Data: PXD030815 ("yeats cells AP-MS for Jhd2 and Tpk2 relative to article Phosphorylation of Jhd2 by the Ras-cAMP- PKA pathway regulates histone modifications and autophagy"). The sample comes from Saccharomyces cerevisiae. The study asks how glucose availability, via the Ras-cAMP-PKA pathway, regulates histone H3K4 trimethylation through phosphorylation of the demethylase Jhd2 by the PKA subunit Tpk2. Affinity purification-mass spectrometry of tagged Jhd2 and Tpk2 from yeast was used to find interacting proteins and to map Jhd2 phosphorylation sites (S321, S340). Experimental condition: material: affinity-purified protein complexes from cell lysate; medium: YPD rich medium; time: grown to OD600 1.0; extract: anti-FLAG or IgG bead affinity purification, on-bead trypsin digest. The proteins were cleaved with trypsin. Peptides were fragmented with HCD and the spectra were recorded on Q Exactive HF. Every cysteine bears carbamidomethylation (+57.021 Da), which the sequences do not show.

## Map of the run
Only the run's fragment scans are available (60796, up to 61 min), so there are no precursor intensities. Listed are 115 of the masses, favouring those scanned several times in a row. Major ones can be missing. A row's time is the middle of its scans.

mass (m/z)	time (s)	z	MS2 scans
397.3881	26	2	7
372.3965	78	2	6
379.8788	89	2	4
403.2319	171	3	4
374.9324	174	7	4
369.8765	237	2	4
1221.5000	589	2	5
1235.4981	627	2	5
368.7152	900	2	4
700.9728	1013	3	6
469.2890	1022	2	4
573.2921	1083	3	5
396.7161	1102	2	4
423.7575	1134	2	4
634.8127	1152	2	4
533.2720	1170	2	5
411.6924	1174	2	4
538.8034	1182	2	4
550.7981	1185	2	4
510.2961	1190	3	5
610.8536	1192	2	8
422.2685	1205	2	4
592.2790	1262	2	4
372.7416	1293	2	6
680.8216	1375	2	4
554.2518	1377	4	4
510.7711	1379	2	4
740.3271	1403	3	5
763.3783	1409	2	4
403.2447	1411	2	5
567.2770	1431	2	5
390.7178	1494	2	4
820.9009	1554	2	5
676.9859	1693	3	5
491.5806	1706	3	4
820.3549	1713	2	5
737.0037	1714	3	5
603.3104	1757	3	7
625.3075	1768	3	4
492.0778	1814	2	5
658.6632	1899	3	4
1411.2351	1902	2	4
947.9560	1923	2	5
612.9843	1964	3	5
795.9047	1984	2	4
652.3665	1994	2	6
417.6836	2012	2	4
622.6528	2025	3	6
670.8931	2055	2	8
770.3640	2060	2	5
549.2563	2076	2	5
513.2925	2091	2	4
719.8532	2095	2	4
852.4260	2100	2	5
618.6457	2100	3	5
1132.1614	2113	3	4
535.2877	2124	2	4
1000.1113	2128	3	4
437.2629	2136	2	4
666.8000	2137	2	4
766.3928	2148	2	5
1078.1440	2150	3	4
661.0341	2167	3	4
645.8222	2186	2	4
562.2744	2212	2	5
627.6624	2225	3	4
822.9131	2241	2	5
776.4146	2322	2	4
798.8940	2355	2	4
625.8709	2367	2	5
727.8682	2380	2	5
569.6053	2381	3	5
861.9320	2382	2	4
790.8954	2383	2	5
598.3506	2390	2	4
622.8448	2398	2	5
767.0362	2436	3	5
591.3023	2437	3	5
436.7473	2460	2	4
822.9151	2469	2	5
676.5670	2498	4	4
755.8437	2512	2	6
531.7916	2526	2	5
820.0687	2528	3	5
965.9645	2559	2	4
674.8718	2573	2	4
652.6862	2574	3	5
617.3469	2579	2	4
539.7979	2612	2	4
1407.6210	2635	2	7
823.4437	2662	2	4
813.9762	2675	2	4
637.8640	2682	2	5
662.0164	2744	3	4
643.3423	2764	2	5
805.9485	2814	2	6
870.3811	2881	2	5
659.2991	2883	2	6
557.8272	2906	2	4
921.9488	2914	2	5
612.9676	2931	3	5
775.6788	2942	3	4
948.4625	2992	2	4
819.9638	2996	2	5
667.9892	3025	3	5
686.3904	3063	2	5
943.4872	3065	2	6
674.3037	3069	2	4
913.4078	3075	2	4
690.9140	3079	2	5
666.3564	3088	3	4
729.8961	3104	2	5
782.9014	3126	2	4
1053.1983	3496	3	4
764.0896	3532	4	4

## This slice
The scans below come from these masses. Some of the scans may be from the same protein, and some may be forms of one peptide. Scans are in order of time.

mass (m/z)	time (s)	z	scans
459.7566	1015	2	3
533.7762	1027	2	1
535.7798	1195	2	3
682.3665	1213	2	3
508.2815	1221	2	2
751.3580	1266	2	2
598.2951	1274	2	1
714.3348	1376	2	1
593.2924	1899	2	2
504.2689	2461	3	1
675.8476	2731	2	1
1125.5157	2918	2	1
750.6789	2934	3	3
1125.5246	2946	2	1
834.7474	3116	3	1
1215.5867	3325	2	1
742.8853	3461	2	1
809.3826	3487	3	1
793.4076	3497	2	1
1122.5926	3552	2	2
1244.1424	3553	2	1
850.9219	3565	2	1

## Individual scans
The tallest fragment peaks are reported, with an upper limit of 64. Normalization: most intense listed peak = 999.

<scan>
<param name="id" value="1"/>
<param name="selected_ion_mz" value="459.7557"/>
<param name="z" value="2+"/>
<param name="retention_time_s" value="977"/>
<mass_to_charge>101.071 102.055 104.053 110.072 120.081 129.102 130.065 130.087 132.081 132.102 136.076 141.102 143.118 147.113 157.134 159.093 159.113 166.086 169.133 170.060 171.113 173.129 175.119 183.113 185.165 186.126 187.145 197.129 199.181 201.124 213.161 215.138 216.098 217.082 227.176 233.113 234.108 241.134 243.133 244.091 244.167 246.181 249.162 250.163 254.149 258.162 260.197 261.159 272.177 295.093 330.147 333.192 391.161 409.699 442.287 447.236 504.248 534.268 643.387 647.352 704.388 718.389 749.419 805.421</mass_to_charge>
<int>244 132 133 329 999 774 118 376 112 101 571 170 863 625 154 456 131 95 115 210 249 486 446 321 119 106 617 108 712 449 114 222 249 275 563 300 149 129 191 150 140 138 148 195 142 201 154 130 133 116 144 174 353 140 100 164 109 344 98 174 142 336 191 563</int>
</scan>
Proposed peptide: ISALSGGWK
Posterior probability: 99%
Protein: Elongation factor 3A (YEF3, P16521)
What each peak is:
- 129.10: y1-H2O
- 130.09: y1-NH3
- 147.11: y1
- 159.09: immonium W
- 173.13: a2
- 183.11: b2-H2O
- 201.12: b2
- 244.17: a3
- 254.15: b3-H2O
- 333.19: y2
- 447.24: y4
- 534.27: y5
- 647.35: y6
- 718.39: y7
- 805.42: y8

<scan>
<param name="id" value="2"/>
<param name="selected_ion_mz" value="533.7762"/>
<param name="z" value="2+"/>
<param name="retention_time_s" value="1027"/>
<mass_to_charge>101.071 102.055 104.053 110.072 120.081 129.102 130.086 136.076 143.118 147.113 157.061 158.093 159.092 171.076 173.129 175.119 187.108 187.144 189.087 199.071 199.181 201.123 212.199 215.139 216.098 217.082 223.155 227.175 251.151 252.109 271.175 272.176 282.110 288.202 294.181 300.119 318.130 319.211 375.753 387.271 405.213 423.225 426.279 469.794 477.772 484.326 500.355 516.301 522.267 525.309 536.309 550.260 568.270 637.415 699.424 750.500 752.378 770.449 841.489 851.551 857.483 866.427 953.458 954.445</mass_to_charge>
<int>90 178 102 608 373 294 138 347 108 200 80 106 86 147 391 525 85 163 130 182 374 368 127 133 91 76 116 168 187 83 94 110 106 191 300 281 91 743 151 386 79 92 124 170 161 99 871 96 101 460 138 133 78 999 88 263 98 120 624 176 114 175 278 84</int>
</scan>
Proposed peptide: LSNTDLEFK
Posterior probability: 99%
Protein: Elongation factor 3A (YEF3, P16521)
What each peak is:
- 102.06: immonium E
- 120.08: immonium F
- 129.10: y1-H2O
- 130.09: y1-NH3
- 147.11: y1
- 173.13: a2
- 201.12: b2
- 294.18: y2
- 405.21: y3-H2O
- 423.23: y3
- 536.31: y4
- 752.38: y6
- 866.43: y7
- 953.46: y8

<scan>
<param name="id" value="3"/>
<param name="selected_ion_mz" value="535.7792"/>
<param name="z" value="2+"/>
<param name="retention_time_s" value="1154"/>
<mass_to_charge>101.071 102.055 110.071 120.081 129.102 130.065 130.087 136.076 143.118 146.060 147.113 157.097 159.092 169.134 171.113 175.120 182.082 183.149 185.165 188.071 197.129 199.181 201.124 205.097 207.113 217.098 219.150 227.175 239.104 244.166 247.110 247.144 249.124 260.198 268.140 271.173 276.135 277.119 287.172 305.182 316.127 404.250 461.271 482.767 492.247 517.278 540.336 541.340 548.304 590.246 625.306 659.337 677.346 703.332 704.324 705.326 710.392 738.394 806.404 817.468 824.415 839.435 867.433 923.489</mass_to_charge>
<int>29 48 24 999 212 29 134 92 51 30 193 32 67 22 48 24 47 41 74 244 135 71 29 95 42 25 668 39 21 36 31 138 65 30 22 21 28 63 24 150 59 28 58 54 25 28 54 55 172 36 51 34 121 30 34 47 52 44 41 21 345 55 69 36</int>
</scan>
Proposed peptide: FVFESGVGTK
Posterior probability: 99%
Protein: Elongation factor 3A (YEF3, P16521)
What each peak is:
- 102.06: immonium E
- 120.08: immonium F
- 129.10: y1-H2O
- 130.09: y1-NH3
- 147.11: y1
- 157.10: internal GV
- 219.15: a2
- 247.14: b2
- 249.12: internal FE-CO
- 277.12: internal FE
- 287.17: y3-H2O
- 305.18: y3
- 404.25: y4
- 461.27: y5
- 548.30: y6
- 659.34: y7-H2O
- 677.35: y7
- 806.40: y8-H2O
- 824.42: y8
- 923.49: y9

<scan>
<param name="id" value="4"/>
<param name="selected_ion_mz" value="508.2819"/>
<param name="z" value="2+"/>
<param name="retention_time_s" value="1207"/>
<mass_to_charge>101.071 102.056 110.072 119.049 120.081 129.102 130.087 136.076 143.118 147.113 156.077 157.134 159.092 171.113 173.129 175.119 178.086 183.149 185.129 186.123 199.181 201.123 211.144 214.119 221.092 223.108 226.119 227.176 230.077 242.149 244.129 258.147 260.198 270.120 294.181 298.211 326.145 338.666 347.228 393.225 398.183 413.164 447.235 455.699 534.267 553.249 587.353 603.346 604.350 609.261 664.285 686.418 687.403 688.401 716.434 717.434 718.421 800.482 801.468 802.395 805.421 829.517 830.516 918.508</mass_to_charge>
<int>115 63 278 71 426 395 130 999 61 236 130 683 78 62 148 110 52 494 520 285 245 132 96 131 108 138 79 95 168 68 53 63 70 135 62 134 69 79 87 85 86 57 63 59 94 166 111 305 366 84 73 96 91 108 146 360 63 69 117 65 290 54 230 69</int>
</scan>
Compared with scan 1, this peptide measures about 97.05 Da heavier. Recurring here: that scan's y1, y4, y5 and y8.
Proposed peptide: PISALSGGWK
Posterior probability: 80%
Protein: Elongation factor 3A (YEF3, P16521), if the peptide is right
What each peak is:
- 129.10: y1-H2O
- 130.09: y1-NH3
- 147.11: y1
- 159.09: immonium W
- 183.15: a2
- 211.14: b2
- 447.24: y4
- 534.27: y5
- 805.42: y8
- 918.51: y9

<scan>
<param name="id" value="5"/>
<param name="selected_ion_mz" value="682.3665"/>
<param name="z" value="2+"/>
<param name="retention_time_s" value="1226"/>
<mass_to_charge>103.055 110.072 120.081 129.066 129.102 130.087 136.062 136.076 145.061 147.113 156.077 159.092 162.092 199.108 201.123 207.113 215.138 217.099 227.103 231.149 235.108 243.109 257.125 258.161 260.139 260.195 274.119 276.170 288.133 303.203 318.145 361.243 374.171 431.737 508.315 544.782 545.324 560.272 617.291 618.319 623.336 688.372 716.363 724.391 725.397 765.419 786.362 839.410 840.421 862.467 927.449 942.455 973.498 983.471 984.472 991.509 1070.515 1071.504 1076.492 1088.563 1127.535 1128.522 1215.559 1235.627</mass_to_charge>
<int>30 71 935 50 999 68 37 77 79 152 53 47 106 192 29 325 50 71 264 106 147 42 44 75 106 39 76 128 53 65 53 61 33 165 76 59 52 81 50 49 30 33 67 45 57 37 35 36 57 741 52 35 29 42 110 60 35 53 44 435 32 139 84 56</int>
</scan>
Proposed peptide: KFPEPGYLEGVK
Posterior probability: 99%
Protein: Elongation factor 3A (YEF3, P16521)
What each peak is:
- 120.08: immonium F
- 129.10: y1-H2O
- 130.09: y1-NH3
- 136.08: immonium Y
- 147.11: y1
- 199.11: internal PE-CO
- 227.10: internal PE
- 258.16: b2-H2O
- 276.17: b2
- 303.20: y3
- 318.15: internal PGY
- 374.17: internal FPE
- 431.74: y8 2+
- 544.78: y10 2+
- 545.32: y5
- 560.27: internal PGYLE
- 617.29: internal PGYLEG
- 618.32: y11 2+
- 765.42: y7
- 862.47: y8
- 973.50: y9-H2O
- 991.51: y9
- 1088.56: y10
- 1235.63: y11

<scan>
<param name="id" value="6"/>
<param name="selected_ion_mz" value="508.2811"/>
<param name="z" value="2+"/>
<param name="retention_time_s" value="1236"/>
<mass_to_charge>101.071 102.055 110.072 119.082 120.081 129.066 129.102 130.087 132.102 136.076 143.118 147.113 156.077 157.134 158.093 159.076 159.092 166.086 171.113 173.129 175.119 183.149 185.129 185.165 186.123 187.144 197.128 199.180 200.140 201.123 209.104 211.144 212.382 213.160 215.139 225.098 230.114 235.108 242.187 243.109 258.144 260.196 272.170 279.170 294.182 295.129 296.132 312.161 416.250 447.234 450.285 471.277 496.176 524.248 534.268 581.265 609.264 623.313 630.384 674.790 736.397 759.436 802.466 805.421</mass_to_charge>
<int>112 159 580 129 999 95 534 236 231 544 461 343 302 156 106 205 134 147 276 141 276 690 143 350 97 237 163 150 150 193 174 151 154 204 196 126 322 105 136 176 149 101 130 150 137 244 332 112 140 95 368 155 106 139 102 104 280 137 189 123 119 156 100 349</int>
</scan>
Compared with scan 1, this peptide measures about 97.05 Da heavier. Recurring here: that scan's y1, y4, y5 and y8.
Proposed peptide: PISALSGGWK
Posterior probability: 65%
Protein: Elongation factor 3A (YEF3, P16521), if the peptide is right
What each peak is:
- 129.10: y1-H2O
- 130.09: y1-NH3
- 147.11: y1
- 159.09: immonium W
- 183.15: a2
- 211.14: b2
- 447.23: y4
- 534.27: y5
- 805.42: y8

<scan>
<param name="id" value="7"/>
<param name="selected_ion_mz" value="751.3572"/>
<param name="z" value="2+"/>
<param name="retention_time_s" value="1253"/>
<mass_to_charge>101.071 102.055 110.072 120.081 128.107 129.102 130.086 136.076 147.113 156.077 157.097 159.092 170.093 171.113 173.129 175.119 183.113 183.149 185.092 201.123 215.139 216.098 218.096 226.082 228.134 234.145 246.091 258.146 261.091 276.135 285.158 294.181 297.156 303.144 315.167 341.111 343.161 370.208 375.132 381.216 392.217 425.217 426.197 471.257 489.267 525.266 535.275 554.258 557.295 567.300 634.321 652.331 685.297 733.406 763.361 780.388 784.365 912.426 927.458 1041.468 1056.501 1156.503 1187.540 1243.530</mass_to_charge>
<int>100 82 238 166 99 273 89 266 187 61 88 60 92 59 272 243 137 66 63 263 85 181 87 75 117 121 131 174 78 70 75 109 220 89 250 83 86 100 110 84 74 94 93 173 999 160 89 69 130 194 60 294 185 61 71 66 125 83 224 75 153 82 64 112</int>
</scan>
Proposed peptide: VTNMEFQYPGTSK
Posterior probability: 90%
Protein: Elongation factor 3A (YEF3, P16521)
What each peak is:
- 101.07: immonium Q
- 102.06: immonium E
- 120.08: immonium F
- 129.10: y1-H2O
- 130.09: y1-NH3
- 136.08: immonium Y
- 147.11: y1
- 173.13: a2
- 183.11: b2-H2O
- 201.12: b2
- 216.10: internal TN
- 218.10: internal NM-CO
- 234.15: y2
- 246.09: internal NM
- 261.09: internal ME
- 276.14: internal FQ
- 297.16: b3-H2O
- 315.17: b3
- 343.16: internal PGTS
- 375.13: internal NME
- 392.22: y4
- 471.26: y5-H2O
- 489.27: y5
- 634.32: y6-H2O
- 652.33: y6
- 763.36: y7-NH3
- 780.39: y7
- 927.46: y8
- 1056.50: y9
- 1187.54: y10

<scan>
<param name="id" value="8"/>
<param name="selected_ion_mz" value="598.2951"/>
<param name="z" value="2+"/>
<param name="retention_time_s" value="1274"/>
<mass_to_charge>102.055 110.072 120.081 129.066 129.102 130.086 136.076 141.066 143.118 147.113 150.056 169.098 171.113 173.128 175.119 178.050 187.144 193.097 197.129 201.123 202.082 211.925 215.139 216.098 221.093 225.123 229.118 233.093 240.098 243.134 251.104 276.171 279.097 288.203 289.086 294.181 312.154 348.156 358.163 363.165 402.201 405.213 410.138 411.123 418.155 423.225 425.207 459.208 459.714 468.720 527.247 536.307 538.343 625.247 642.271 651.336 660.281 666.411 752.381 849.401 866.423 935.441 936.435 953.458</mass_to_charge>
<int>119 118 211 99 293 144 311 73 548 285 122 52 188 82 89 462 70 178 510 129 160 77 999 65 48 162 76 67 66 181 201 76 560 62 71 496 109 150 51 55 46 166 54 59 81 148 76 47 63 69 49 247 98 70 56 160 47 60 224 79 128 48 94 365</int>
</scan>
Against scan 2, this peptide measures about 129.04 Da heavier. Recurring here: that scan's y1, y2, y3, y4, y6, y7 and y8.
Proposed peptide: ELSNTDLEFK
Posterior probability: 99%
Protein: Elongation factor 3A (YEF3, P16521)
What each peak is:
- 102.06: a1
- 120.08: immonium F
- 129.10: y1-H2O
- 130.09: y1-NH3
- 147.11: y1
- 173.13: internal LS-CO
- 201.12: internal LS
- 202.08: internal SN
- 215.14: a2
- 216.10: internal NT
- 225.12: b2-H2O
- 229.12: internal DL
- 243.13: b2
- 276.17: y2-H2O
- 294.18: y2
- 312.15: b3-H2O
- 358.16: internal DLE
- 405.21: y3-H2O
- 418.16: internal SNTD
- 423.23: y3
- 425.21: y7-NH3 2+
- 459.21: internal TDLE
- 468.72: y8-NH3 2+
- 527.25: b5-H2O
- 536.31: y4
- 642.27: b6-H2O
- 651.34: y5
- 660.28: b6
- 752.38: y6
- 849.40: y7-NH3
- 866.42: y7
- 935.44: y8-H2O
- 936.44: y8-NH3
- 953.46: y8

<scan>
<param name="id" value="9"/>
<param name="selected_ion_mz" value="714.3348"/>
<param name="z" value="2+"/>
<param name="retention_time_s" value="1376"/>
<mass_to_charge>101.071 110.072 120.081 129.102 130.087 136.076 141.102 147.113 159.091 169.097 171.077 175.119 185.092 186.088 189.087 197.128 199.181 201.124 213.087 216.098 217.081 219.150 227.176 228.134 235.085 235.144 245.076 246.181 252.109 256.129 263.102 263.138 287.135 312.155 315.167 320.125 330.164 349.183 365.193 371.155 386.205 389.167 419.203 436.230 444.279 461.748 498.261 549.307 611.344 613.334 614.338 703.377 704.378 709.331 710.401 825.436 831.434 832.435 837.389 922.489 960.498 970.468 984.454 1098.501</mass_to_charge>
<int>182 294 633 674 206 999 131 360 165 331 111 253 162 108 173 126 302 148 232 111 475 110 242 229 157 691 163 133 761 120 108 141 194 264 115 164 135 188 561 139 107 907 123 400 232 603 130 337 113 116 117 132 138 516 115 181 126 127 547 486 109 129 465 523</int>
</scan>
Proposed peptide: TDINFQCSLSSR
Posterior probability: 99%
Protein: Elongation factor 3A (YEF3, P16521)
What each peak is:
- 101.07: immonium Q
- 120.08: immonium F
- 175.12: y1
- 189.09: a2
- 217.08: b2
- 312.16: b3-H2O
- 330.16: b3
- 349.18: y3
- 419.20: y7 2+
- 549.31: y5
- 709.33: y6
- 837.39: y7
- 984.45: y8
- 1098.50: y9

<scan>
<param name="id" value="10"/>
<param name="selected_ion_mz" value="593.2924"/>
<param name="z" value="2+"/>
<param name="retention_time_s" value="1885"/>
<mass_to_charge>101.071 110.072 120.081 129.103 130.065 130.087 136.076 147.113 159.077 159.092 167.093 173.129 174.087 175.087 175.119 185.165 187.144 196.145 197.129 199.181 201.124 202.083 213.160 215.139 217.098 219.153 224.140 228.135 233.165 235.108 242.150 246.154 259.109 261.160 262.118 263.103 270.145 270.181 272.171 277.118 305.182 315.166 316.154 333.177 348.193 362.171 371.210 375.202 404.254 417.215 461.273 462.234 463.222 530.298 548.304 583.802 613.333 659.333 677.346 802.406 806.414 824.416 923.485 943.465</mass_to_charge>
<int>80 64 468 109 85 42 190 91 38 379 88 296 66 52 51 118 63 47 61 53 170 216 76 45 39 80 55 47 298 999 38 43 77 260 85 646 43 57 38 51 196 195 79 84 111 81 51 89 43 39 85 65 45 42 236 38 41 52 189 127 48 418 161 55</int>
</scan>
Relative to scan 3, this peptide measures about 115.03 Da heavier. Shared peaks include that scan's y1, y3, y4, y5, y6, y7, y8 and y9. Moved by the same mass: scan 3's b2 to 362.17 (b3 here).
Proposed peptide: DFVFESGVGTK
Posterior probability: 99%
Protein: Elongation factor 3A (YEF3, P16521)
What each peak is:
- 120.08: immonium F
- 129.10: y1-H2O
- 130.09: y1-NH3
- 147.11: y1
- 159.08: internal GT
- 235.11: a2
- 259.11: internal FE-H2O
- 263.10: b2
- 277.12: internal FE
- 305.18: y3
- 315.17: internal GVGT
- 362.17: b3
- 404.25: y4
- 461.27: y5
- 463.22: internal VFES
- 530.30: y6-H2O
- 548.30: y6
- 659.33: y7-H2O
- 677.35: y7
- 824.42: y8
- 923.49: y9

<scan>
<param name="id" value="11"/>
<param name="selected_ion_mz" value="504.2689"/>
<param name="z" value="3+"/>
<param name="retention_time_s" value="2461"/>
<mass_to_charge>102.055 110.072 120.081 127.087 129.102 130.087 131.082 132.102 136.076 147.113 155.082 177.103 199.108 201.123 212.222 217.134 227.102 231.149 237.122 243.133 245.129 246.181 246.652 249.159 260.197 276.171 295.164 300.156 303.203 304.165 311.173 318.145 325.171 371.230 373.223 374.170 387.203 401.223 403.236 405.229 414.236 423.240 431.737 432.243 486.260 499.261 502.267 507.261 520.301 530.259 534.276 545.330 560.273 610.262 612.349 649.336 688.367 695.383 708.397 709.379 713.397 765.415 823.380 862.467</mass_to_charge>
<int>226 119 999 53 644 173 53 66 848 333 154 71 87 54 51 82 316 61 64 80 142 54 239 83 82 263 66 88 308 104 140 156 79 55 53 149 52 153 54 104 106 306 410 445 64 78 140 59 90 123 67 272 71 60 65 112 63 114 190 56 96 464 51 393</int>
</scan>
Relative to scan 5, this peptide measures about 147.07 Da heavier. Shared peaks include scan 5's y1, y3, y5, y7, y8 and y8 2+. Shifted by that mass: scan 5's b2 to 423.24 (b3 here).
Proposed peptide: FKFPEPGYLEGVK
Posterior probability: 99%
Protein: Elongation factor 3A (YEF3, P16521)
What each peak is:
- 102.06: immonium E
- 120.08: immonium F
- 127.09: internal PG-CO
- 129.10: y1-H2O
- 130.09: y1-NH3
- 136.08: immonium Y
- 147.11: y1
- 155.08: internal PG
- 199.11: internal PE-CO
- 217.13: internal FP-CO
- 227.10: internal PE
- 243.13: internal LE
- 245.13: internal FP
- 246.18: y2
- 276.17: b2
- 300.16: internal LEG
- 303.20: y3
- 318.15: internal PGY
- 325.17: b5 2+
- 373.22: internal KFP
- 374.17: internal FPE
- 405.23: b3-H2O
- 414.24: y4-H2O
- 423.24: b3
- 431.74: y8 2+
- 432.24: y4
- 502.27: internal KFPE
- 545.33: y5
- 560.27: internal PGYLE
- 649.34: b5
- 708.40: y6
- 765.42: y7
- 862.47: y8

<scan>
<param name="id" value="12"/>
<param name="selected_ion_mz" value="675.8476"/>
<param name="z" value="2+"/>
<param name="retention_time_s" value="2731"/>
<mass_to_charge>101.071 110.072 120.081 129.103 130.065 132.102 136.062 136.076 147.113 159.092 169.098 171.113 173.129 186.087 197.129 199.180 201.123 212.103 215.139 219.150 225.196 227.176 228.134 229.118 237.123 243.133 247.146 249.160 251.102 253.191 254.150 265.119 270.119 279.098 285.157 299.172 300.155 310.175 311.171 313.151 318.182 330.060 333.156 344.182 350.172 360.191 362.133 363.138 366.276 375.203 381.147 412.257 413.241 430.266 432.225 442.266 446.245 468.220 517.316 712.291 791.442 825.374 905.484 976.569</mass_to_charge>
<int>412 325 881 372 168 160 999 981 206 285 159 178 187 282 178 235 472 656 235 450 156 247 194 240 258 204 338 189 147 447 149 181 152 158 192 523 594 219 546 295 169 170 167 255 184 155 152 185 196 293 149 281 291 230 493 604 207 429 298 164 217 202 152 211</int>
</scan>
Proposed peptide: ADILLLDEPTNH
Posterior probability: 85%
Protein: Elongation factor 3A (YEF3, P16521) (or a close relative)
What each peak is:
- 110.07: immonium H
- 270.12: y2
- 300.16: b3
- 413.24: b4
- 468.22: y4
- 712.29: y6
- 825.37: y7

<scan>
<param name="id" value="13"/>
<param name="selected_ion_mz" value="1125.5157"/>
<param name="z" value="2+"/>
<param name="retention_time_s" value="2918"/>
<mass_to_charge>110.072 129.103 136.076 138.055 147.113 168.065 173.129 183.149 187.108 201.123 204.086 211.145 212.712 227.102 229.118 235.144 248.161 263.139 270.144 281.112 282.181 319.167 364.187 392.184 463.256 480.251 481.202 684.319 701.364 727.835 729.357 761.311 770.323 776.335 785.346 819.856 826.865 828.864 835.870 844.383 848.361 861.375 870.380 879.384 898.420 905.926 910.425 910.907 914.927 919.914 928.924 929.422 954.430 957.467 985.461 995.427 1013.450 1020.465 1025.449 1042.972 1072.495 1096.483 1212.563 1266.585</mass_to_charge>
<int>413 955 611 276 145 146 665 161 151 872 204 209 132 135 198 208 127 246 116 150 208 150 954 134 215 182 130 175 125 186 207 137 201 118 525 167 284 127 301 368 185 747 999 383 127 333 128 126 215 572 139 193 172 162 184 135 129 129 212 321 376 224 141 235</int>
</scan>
Proposed peptide: TVYVEHDIDGTHSDTSVLDF
Posterior probability: 99%
Protein: Elongation factor 3A (YEF3, P16521)
What each peak is:
- 110.07: immonium H
- 136.08: immonium Y
- 173.13: a2
- 187.11: internal SV
- 201.12: b2
- 229.12: internal VE
- 235.14: internal VY-CO
- 263.14: internal VY
- 281.11: y2
- 364.19: b3
- 392.18: internal YVE
- 463.26: b4
- 481.20: internal VEHD
- 684.32: b12 2+
- 701.36: a6
- 727.84: b13 2+
- 729.36: b6
- 776.34: b14-H2O 2+
- 785.35: b14 2+
- 826.87: b15-H2O 2+
- 835.87: b15 2+
- 844.38: b7
- 870.38: b16-H2O 2+
- 879.38: b16 2+
- 919.91: b17-H2O 2+
- 928.92: b17 2+
- 929.42: b17 2+ M+1
- 957.47: b8
- 985.46: b18 2+
- 1020.47: y9
- 1025.45: y18 2+
- 1042.97: b19 2+
- 1072.50: b9
- 1212.56: b11-H2O

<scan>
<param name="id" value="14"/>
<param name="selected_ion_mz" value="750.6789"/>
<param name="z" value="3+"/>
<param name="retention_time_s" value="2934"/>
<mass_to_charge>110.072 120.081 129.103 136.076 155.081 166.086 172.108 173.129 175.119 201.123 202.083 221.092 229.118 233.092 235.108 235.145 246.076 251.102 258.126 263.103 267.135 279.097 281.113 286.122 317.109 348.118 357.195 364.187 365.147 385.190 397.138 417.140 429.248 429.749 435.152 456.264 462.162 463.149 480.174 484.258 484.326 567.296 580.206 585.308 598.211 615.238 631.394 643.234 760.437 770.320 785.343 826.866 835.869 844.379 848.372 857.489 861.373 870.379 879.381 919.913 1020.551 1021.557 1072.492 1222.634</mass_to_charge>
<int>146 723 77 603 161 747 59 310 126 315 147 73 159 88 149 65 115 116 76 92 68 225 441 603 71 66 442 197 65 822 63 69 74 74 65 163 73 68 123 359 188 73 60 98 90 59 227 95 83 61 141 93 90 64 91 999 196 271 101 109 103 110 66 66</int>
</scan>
The same neutral mass as scan 13, in a different charge state and at about the same time. Shared peaks include that scan's b2, b3, b7, b9, b14 2+, b15 2+, b16 2+ and y2.
Proposed peptide: TVYVEHDIDGTHSDTSVLDF
Posterior probability: 90%
Protein: Elongation factor 3A (YEF3, P16521)
What each peak is:
- 110.07: immonium H
- 120.08: immonium F
- 136.08: immonium Y
- 166.09: y1
- 173.13: a2
- 201.12: b2
- 263.10: y2-H2O
- 281.11: y2
- 364.19: b3
- 785.34: b14 2+
- 826.87: b15-H2O 2+
- 835.87: b15 2+
- 844.38: b7
- 870.38: b16-H2O 2+
- 879.38: b16 2+
- 919.91: b17-H2O 2+
- 1072.49: b9

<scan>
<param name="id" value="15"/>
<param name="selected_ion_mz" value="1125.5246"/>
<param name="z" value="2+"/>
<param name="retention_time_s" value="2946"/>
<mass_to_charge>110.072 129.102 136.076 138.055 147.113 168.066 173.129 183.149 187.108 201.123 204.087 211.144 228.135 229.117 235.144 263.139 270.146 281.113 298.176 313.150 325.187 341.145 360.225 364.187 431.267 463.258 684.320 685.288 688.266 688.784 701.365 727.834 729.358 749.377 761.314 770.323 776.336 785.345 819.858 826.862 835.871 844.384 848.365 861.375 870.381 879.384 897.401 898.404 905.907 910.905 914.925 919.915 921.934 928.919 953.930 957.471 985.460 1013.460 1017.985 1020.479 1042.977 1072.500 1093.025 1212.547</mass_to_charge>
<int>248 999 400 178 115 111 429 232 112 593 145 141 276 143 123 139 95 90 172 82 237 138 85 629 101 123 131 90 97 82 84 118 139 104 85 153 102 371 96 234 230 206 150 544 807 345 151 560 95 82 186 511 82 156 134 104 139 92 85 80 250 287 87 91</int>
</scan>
Same precursor as scan 13 and at about the same time. Recurring here: that scan's b13 2+, b14 2+, b15 2+, b16 2+, b17 2+, b18 2+, b19 2+ and y2.
Proposed peptide: TVYVEHDIDGTHSDTSVLDF
Posterior probability: 90%
Protein: Elongation factor 3A (YEF3, P16521)
What each peak is:
- 110.07: immonium H
- 136.08: immonium Y
- 173.13: a2
- 187.11: internal SV
- 201.12: b2
- 229.12: internal VE
- 235.14: internal VY-CO
- 263.14: internal VY
- 281.11: y2
- 364.19: b3
- 463.26: b4
- 684.32: b12 2+
- 701.37: a6
- 727.83: b13 2+
- 729.36: b6
- 776.34: b14-H2O 2+
- 785.35: b14 2+
- 826.86: b15-H2O 2+
- 835.87: b15 2+
- 844.38: b7
- 870.38: b16-H2O 2+
- 879.38: b16 2+
- 919.92: b17-H2O 2+
- 928.92: b17 2+
- 957.47: b8
- 985.46: b18 2+
- 1042.98: b19 2+
- 1072.50: b9
- 1212.55: b11-H2O

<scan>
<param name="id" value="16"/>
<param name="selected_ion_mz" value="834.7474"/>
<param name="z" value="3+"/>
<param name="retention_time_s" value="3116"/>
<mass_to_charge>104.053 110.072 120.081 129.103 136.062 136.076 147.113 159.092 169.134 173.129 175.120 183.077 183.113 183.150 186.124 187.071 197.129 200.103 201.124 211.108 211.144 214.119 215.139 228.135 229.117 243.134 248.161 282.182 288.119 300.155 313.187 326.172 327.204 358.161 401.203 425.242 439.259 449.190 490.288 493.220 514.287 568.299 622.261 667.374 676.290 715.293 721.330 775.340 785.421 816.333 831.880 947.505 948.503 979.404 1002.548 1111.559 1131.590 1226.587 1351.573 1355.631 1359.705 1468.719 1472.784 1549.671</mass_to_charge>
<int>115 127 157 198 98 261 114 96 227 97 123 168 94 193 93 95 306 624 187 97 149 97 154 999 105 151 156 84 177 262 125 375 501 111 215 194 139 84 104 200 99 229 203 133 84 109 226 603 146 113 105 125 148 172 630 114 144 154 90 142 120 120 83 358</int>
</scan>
Proposed peptide: INVLTGELLPTSGEVYTHENCR
Posterior probability: 90%
Protein: Elongation factor 3A (YEF3, P16521) (or a close relative)
What each peak is:
- 110.07: immonium H
- 136.08: immonium Y
- 175.12: y1
- 211.11: b2-NH3
- 228.14: b2
- 288.12: internal TGE
- 300.16: internal GEL
- 327.20: b3
- 401.20: internal LTGE
- 449.19: y3
- 676.29: y11 2+
- 715.29: y5
- 775.34: y13 2+
- 816.33: y6
- 831.88: y14 2+
- 979.40: y7
- 1351.57: y11
- 1549.67: y13

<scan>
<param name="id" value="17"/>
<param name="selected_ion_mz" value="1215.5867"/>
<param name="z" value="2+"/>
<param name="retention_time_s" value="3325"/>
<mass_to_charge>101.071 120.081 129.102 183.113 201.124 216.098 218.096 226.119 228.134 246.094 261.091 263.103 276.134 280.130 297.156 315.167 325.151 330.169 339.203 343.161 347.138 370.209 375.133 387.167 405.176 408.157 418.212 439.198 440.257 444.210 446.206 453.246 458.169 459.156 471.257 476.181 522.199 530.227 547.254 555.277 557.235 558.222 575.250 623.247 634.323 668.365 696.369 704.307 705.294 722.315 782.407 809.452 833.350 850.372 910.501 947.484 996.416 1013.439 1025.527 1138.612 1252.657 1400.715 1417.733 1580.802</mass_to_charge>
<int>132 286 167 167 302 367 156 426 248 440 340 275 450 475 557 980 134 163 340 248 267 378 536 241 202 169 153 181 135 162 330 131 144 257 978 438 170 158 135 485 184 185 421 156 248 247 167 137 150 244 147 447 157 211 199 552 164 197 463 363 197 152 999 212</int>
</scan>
Compared with scan 7, the neutral mass is about 928.46 Da heavier. Recurring here: that scan's b2 and b3. Moved by the same mass: scan 7's y5 to 1417.73 (y13 here), y6 to 1580.80 (y14 here).
Proposed peptide: VTNMEFQYPGTSKPQITDINF
Posterior probability: 90%
Protein: Elongation factor 3A (YEF3, P16521)
What each peak is:
- 101.07: immonium Q
- 120.08: immonium F
- 183.11: b2-H2O
- 201.12: b2
- 263.10: y2-NH3
- 280.13: y2
- 297.16: b3-H2O
- 315.17: b3
- 330.17: internal ITD
- 339.20: internal PQI
- 343.16: internal DIN
- 347.14: internal TNM
- 375.13: internal NME
- 387.17: internal EFQ-H2O
- 405.18: internal EFQ
- 408.16: internal MEF
- 418.21: a4
- 439.20: internal FQY
- 444.21: internal TDIN
- 446.21: b4
- 471.26: internal PGTSK
- 476.18: internal TNME
- 522.20: internal NMEF
- 547.25: a5
- 555.28: internal PQITD
- 557.24: b5-H2O
- 558.22: b5-NH3
- 575.25: b5
- 668.37: internal PQITDI
- 704.31: b6-H2O
- 705.29: b6-NH3
- 722.32: b6
- 833.35: b7-NH3
- 850.37: b7
- 947.48: y8
- 996.42: b8-NH3
- 1013.44: b8
- 1400.72: y13-NH3
- 1417.73: y13
- 1580.80: y14

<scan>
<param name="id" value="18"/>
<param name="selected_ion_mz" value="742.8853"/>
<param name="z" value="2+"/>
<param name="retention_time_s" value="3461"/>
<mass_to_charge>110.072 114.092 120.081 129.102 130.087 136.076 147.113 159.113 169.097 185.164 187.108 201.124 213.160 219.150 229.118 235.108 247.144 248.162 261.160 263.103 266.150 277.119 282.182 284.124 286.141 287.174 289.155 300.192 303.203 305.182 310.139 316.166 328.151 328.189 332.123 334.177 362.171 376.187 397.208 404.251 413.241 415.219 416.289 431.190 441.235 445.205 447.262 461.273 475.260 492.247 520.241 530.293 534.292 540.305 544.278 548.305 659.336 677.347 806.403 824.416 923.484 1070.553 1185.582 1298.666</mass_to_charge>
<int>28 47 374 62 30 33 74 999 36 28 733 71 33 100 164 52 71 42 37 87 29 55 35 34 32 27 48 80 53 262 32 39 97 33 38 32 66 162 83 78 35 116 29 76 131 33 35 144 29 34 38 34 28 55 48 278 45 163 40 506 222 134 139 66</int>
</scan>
Against scan 10, the neutral mass is about 299.19 Da heavier. Shared peaks include that scan's y1, y3, y4, y5, y6, y7, y8 and y9.
Proposed peptide: SVLDFVFESGVGTK
Posterior probability: 99%
Protein: Elongation factor 3A (YEF3, P16521)
What each peak is:
- 120.08: immonium F
- 129.10: y1-H2O
- 130.09: y1-NH3
- 147.11: y1
- 159.11: a2
- 169.10: b2-H2O
- 185.16: internal VL-CO
- 187.11: b2
- 201.12: internal LD-CO
- 213.16: internal VL
- 219.15: internal FV-CO
- 229.12: internal LD
- 235.11: internal DF-CO
- 247.14: internal FV
- 248.16: y2
- 263.10: internal DF
- 277.12: internal FE
- 282.18: b3-H2O
- 287.17: y3-H2O
- 300.19: b3
- 305.18: y3
- 328.19: internal VLD
- 362.17: internal DFV
- 376.19: internal LDF
- 397.21: b4-H2O
- 404.25: y4
- 415.22: b4
- 461.27: y5
- 530.29: y6-H2O
- 544.28: b5-H2O
- 548.31: y6
- 659.34: y7-H2O
- 677.35: y7
- 806.40: y8-H2O
- 824.42: y8
- 923.48: y9
- 1070.55: y10
- 1185.58: y11
- 1298.67: y12

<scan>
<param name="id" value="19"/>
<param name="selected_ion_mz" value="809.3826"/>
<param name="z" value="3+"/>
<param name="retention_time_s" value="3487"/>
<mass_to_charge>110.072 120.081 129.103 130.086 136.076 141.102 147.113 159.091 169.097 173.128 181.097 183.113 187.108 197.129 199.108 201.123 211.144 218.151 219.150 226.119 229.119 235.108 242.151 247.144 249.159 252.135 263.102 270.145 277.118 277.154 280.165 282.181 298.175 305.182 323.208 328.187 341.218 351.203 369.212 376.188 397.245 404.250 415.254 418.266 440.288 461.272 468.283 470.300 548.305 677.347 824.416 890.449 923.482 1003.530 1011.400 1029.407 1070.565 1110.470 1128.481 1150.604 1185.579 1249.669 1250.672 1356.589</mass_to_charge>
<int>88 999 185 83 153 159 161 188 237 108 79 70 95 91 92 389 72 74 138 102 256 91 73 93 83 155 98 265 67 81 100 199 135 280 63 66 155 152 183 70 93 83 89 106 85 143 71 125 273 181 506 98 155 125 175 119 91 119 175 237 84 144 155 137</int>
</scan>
Relative to scan 18, the neutral mass is about 941.37 Da heavier. The peaks in common include that scan's y3, y4, y5, y6, y7, y8, y9 and y11. Shifted by that mass: that scan's b2 to 1128.48 (b11 here), b4 to 1356.59 (b13 here).
Proposed peptide: DIDGTHSDTSVLDFVFESGVGTK
Posterior probability: 99%
Protein: Elongation factor 3A (YEF3, P16521)
What each peak is:
- 110.07: immonium H
- 120.08: immonium F
- 129.10: y1-H2O
- 130.09: y1-NH3
- 147.11: y1
- 169.10: internal SV-H2O
- 187.11: internal SV
- 201.12: a2
- 219.15: internal FV-CO
- 229.12: b2
- 235.11: internal DF-CO
- 247.14: internal FV
- 263.10: internal DF
- 277.12: internal FE
- 305.18: y3
- 328.19: internal VLD
- 376.19: internal LDF
- 404.25: y4
- 461.27: y5
- 548.31: y6
- 677.35: y7
- 824.42: y8
- 923.48: y9
- 1011.40: b10-H2O
- 1029.41: b10
- 1110.47: b11-H2O
- 1128.48: b11
- 1185.58: y11
- 1356.59: b13

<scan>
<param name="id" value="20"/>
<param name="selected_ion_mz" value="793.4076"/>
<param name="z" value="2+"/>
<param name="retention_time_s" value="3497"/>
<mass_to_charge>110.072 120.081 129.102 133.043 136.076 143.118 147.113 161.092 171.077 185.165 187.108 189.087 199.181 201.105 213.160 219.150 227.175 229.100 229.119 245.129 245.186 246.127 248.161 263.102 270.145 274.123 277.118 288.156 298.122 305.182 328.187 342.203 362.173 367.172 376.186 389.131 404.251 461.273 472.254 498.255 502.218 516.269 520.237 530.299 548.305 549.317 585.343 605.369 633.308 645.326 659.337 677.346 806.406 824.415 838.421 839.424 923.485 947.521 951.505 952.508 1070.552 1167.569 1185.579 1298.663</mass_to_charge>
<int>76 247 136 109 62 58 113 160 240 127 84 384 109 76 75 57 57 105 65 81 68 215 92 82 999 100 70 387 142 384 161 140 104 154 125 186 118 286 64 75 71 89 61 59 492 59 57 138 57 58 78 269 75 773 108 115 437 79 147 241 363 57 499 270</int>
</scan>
Compared with scan 18, this peptide measures about 101.04 Da heavier. Recurring here: that scan's y5, y6, y7, y8, y9, y10, y11 and y12. Shifted by that mass: that scan's b2 to 288.16 (b3 here), b4 to 516.27 (b5 here).
Proposed peptide: TSVLDFVFESGVGTK
Posterior probability: 99%
Protein: Elongation factor 3A (YEF3, P16521)
What each peak is:
- 120.08: immonium F
- 129.10: y1-H2O
- 147.11: y1
- 161.09: a2
- 171.08: b2-H2O
- 185.17: internal VL-CO
- 187.11: internal SV
- 189.09: b2
- 213.16: internal VL
- 229.12: internal LD
- 248.16: y2
- 263.10: internal DF
- 270.15: b3-H2O
- 277.12: internal FE
- 288.16: b3
- 305.18: y3
- 328.19: internal VLD
- 362.17: internal DFV
- 376.19: internal LDF
- 404.25: y4
- 461.27: y5
- 498.26: b5-H2O
- 516.27: b5
- 530.30: y6-H2O
- 548.31: y6
- 645.33: b6-H2O
- 659.34: y7-H2O
- 677.35: y7
- 806.41: y8-H2O
- 824.42: y8
- 923.49: y9
- 1070.55: y10
- 1167.57: y11-H2O
- 1185.58: y11
- 1298.66: y12

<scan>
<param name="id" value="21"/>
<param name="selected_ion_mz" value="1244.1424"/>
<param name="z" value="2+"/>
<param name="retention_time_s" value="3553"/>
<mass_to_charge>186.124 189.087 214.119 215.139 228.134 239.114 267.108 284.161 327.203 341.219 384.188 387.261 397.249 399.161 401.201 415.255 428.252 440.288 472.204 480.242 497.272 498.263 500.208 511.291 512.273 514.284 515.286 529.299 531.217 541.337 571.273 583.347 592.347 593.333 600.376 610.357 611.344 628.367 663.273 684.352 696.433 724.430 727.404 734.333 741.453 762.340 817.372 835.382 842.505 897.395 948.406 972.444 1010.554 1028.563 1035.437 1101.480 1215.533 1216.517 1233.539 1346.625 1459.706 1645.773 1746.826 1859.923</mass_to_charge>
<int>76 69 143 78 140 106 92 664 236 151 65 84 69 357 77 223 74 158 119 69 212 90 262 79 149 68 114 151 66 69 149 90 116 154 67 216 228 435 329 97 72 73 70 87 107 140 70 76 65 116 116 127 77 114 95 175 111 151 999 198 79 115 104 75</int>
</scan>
Proposed peptide: STLINVLTGELLPTSGEVYTHEN
Posterior probability: 90%
Protein: Elongation factor 3A (YEF3, P16521) (or a close relative)
What each peak is:
- 186.12: internal NV-CO
- 189.09: b2
- 214.12: internal NV
- 215.14: internal TL
- 228.13: internal IN
- 239.11: internal TH
- 267.11: internal HE
- 284.16: b3-H2O
- 327.20: internal INV
- 341.22: internal LIN
- 387.26: a4
- 397.25: b4-H2O
- 399.16: y3
- 401.20: internal LTGE
- 415.26: b4
- 428.25: internal NVLT
- 440.29: internal LINV
- 472.20: internal PTSGE
- 500.21: y4
- 511.29: b5-H2O
- 512.27: b5-NH3
- 529.30: b5
- 531.22: internal YTHE
- 571.27: internal PTSGEV
- 600.38: a6
- 610.36: b6-H2O
- 611.34: b6-NH3
- 628.37: b6
- 663.27: y5
- 724.43: b7-NH3
- 741.45: b7
- 762.34: y6
- 842.51: b8
- 948.41: y8
- 1010.55: b10-H2O
- 1028.56: b10
- 1035.44: y9
- 1215.53: y11-H2O
- 1216.52: y11-NH3
- 1233.54: y11
- 1346.63: y12
- 1459.71: y13
- 1645.77: y15
- 1746.83: y16

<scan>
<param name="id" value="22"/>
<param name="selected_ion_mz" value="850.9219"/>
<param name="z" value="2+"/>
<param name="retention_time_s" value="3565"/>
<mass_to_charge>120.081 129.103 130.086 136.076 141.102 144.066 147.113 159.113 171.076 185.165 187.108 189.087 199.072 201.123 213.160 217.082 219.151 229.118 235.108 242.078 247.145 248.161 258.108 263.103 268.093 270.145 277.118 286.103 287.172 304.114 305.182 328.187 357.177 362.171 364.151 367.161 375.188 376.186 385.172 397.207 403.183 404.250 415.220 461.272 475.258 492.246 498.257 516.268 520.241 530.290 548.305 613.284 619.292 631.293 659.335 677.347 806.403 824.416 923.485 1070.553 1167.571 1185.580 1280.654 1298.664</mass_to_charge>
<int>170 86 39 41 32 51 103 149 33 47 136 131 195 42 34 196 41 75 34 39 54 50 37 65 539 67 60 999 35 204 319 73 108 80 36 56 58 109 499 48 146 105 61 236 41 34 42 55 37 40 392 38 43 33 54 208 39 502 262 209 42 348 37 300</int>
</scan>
Relative to scan 20, this peptide measures about 115.03 Da heavier. The peaks in common include scan 20's y5, y6, y7, y8, y9, y10, y11 and y12. Moved by the same mass: that scan's b2 to 304.11 (b3 here), b3 to 403.18 (b4 here), b5 to 631.29 (b6 here).
Proposed peptide: DTSVLDFVFESGVGTK
Posterior probability: 99%
Protein: Elongation factor 3A (YEF3, P16521)
What each peak is:
- 120.08: immonium F
- 129.10: y1-H2O
- 130.09: y1-NH3
- 147.11: y1
- 159.11: internal SV-CO
- 185.17: internal VL-CO
- 187.11: internal SV
- 189.09: a2
- 199.07: b2-H2O
- 201.12: internal LD-CO
- 213.16: internal VL
- 217.08: b2
- 219.15: internal FV-CO
- 229.12: internal LD
- 235.11: internal DF-CO
- 247.15: internal FV
- 248.16: y2
- 263.10: internal DF
- 277.12: internal FE
- 286.10: b3-H2O
- 287.17: y3-H2O
- 304.11: b3
- 305.18: y3
- 328.19: internal VLD
- 362.17: internal DFV
- 364.15: internal FES
- 375.19: a4
- 376.19: internal LDF
- 385.17: b4-H2O
- 403.18: b4
- 404.25: y4
- 415.22: internal SVLD
- 461.27: y5
- 475.26: internal VLDF
- 498.26: b5-H2O
- 516.27: b5
- 530.29: y6-H2O
- 548.31: y6
- 613.28: b6-H2O
- 631.29: b6
- 659.34: y7-H2O
- 677.35: y7
- 806.40: y8-H2O
- 824.42: y8
- 923.49: y9
- 1070.55: y10
- 1167.57: y11-H2O
- 1185.58: y11
- 1280.65: y12-H2O
- 1298.66: y12

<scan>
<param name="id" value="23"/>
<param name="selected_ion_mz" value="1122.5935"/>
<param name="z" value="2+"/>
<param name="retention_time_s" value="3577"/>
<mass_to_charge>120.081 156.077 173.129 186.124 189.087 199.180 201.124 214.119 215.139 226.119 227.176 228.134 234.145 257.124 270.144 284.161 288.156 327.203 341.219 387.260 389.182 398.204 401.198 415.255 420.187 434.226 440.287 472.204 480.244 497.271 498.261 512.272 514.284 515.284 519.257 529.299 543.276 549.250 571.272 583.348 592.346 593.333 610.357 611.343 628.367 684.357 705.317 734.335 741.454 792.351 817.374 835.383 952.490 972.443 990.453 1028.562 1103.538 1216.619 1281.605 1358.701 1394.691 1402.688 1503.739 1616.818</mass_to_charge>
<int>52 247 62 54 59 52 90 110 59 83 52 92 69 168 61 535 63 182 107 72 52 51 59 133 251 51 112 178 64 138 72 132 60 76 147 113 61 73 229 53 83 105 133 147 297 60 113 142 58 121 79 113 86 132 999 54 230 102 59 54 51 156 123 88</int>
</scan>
Compared with scan 21, the neutral mass is about 243.10 Da lighter. Shared peaks include that scan's b2, b4, b5, b6, b7 and b10. Shifted by that mass: scan 21's y8 to 705.32 (y6 here), y9 to 792.35 (y7 here), y11 to 990.45 (y9 here), y12 to 1103.54 (y10 here), y13 to 1216.62 (y11 here).
Proposed peptide: STLINVLTGELLPTSGEVYTH
Posterior probability: 99%
Protein: Elongation factor 3A (YEF3, P16521) (or a close relative)
What each peak is:
- 156.08: y1
- 186.12: internal NV-CO
- 189.09: b2
- 199.18: internal LI-CO
- 214.12: internal NV
- 215.14: internal TL
- 227.18: internal LI
- 228.13: internal IN
- 257.12: y2
- 284.16: b3-H2O
- 327.20: internal INV
- 341.22: internal LIN
- 387.26: a4
- 415.26: b4
- 420.19: y3
- 440.29: internal LINV
- 472.20: internal PTSGE
- 512.27: b5-NH3
- 519.26: y4
- 529.30: b5
- 571.27: internal PTSGEV
- 610.36: b6-H2O
- 611.34: b6-NH3
- 628.37: b6
- 705.32: y6
- 741.45: b7
- 792.35: y7
- 972.44: y9-H2O
- 990.45: y9
- 1028.56: b10
- 1103.54: y10
- 1216.62: y11
- 1402.69: y13
- 1503.74: y14
- 1616.82: y15

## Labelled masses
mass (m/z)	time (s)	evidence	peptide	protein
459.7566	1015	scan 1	ISALSGGWK	YEF3
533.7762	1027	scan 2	LSNTDLEFK	YEF3
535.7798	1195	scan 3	FVFESGVGTK	YEF3
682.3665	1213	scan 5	KFPEPGYLEGVK	YEF3
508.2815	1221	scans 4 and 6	PISALSGGWK (uncertain)	YEF3, if the peptide is right
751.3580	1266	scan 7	VTNMEFQYPGTSK	YEF3
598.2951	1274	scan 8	ELSNTDLEFK	YEF3
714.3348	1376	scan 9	TDINFQCSLSSR	YEF3
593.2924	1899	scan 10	DFVFESGVGTK	YEF3
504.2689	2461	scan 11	FKFPEPGYLEGVK	YEF3
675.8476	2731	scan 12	ADILLLDEPTNH	YEF3 (or a close relative)
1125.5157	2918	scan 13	TVYVEHDIDGTHSDTSVLDF	YEF3
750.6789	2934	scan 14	TVYVEHDIDGTHSDTSVLDF	YEF3
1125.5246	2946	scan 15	TVYVEHDIDGTHSDTSVLDF	YEF3
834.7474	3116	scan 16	INVLTGELLPTSGEVYTHENCR	YEF3 (or a close relative)
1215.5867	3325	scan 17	VTNMEFQYPGTSKPQITDINF	YEF3
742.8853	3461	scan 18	SVLDFVFESGVGTK	YEF3
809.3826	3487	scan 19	DIDGTHSDTSVLDFVFESGVGTK	YEF3
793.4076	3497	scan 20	TSVLDFVFESGVGTK	YEF3
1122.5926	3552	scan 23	STLINVLTGELLPTSGEVYTH	YEF3 (or a close relative)
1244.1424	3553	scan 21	STLINVLTGELLPTSGEVYTHEN	YEF3 (or a close relative)
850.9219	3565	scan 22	DTSVLDFVFESGVGTK	YEF3

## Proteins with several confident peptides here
- Scans 1, 2, 3, 5, 7, 8, 9, 10, 11, 12, 13, 14, 15, 16, 17, 18, 19, 20, 21, 22 and 23: 19 peptides of Elongation factor 3A (YEF3, P16521). These scans cover residues 492-520, 541-549, 562-573, 640-660, 669-696 and 708-732 of its 1044 residues. 4 of the peptides could also come from a close relative. Scans 4 and 6 may belong here too.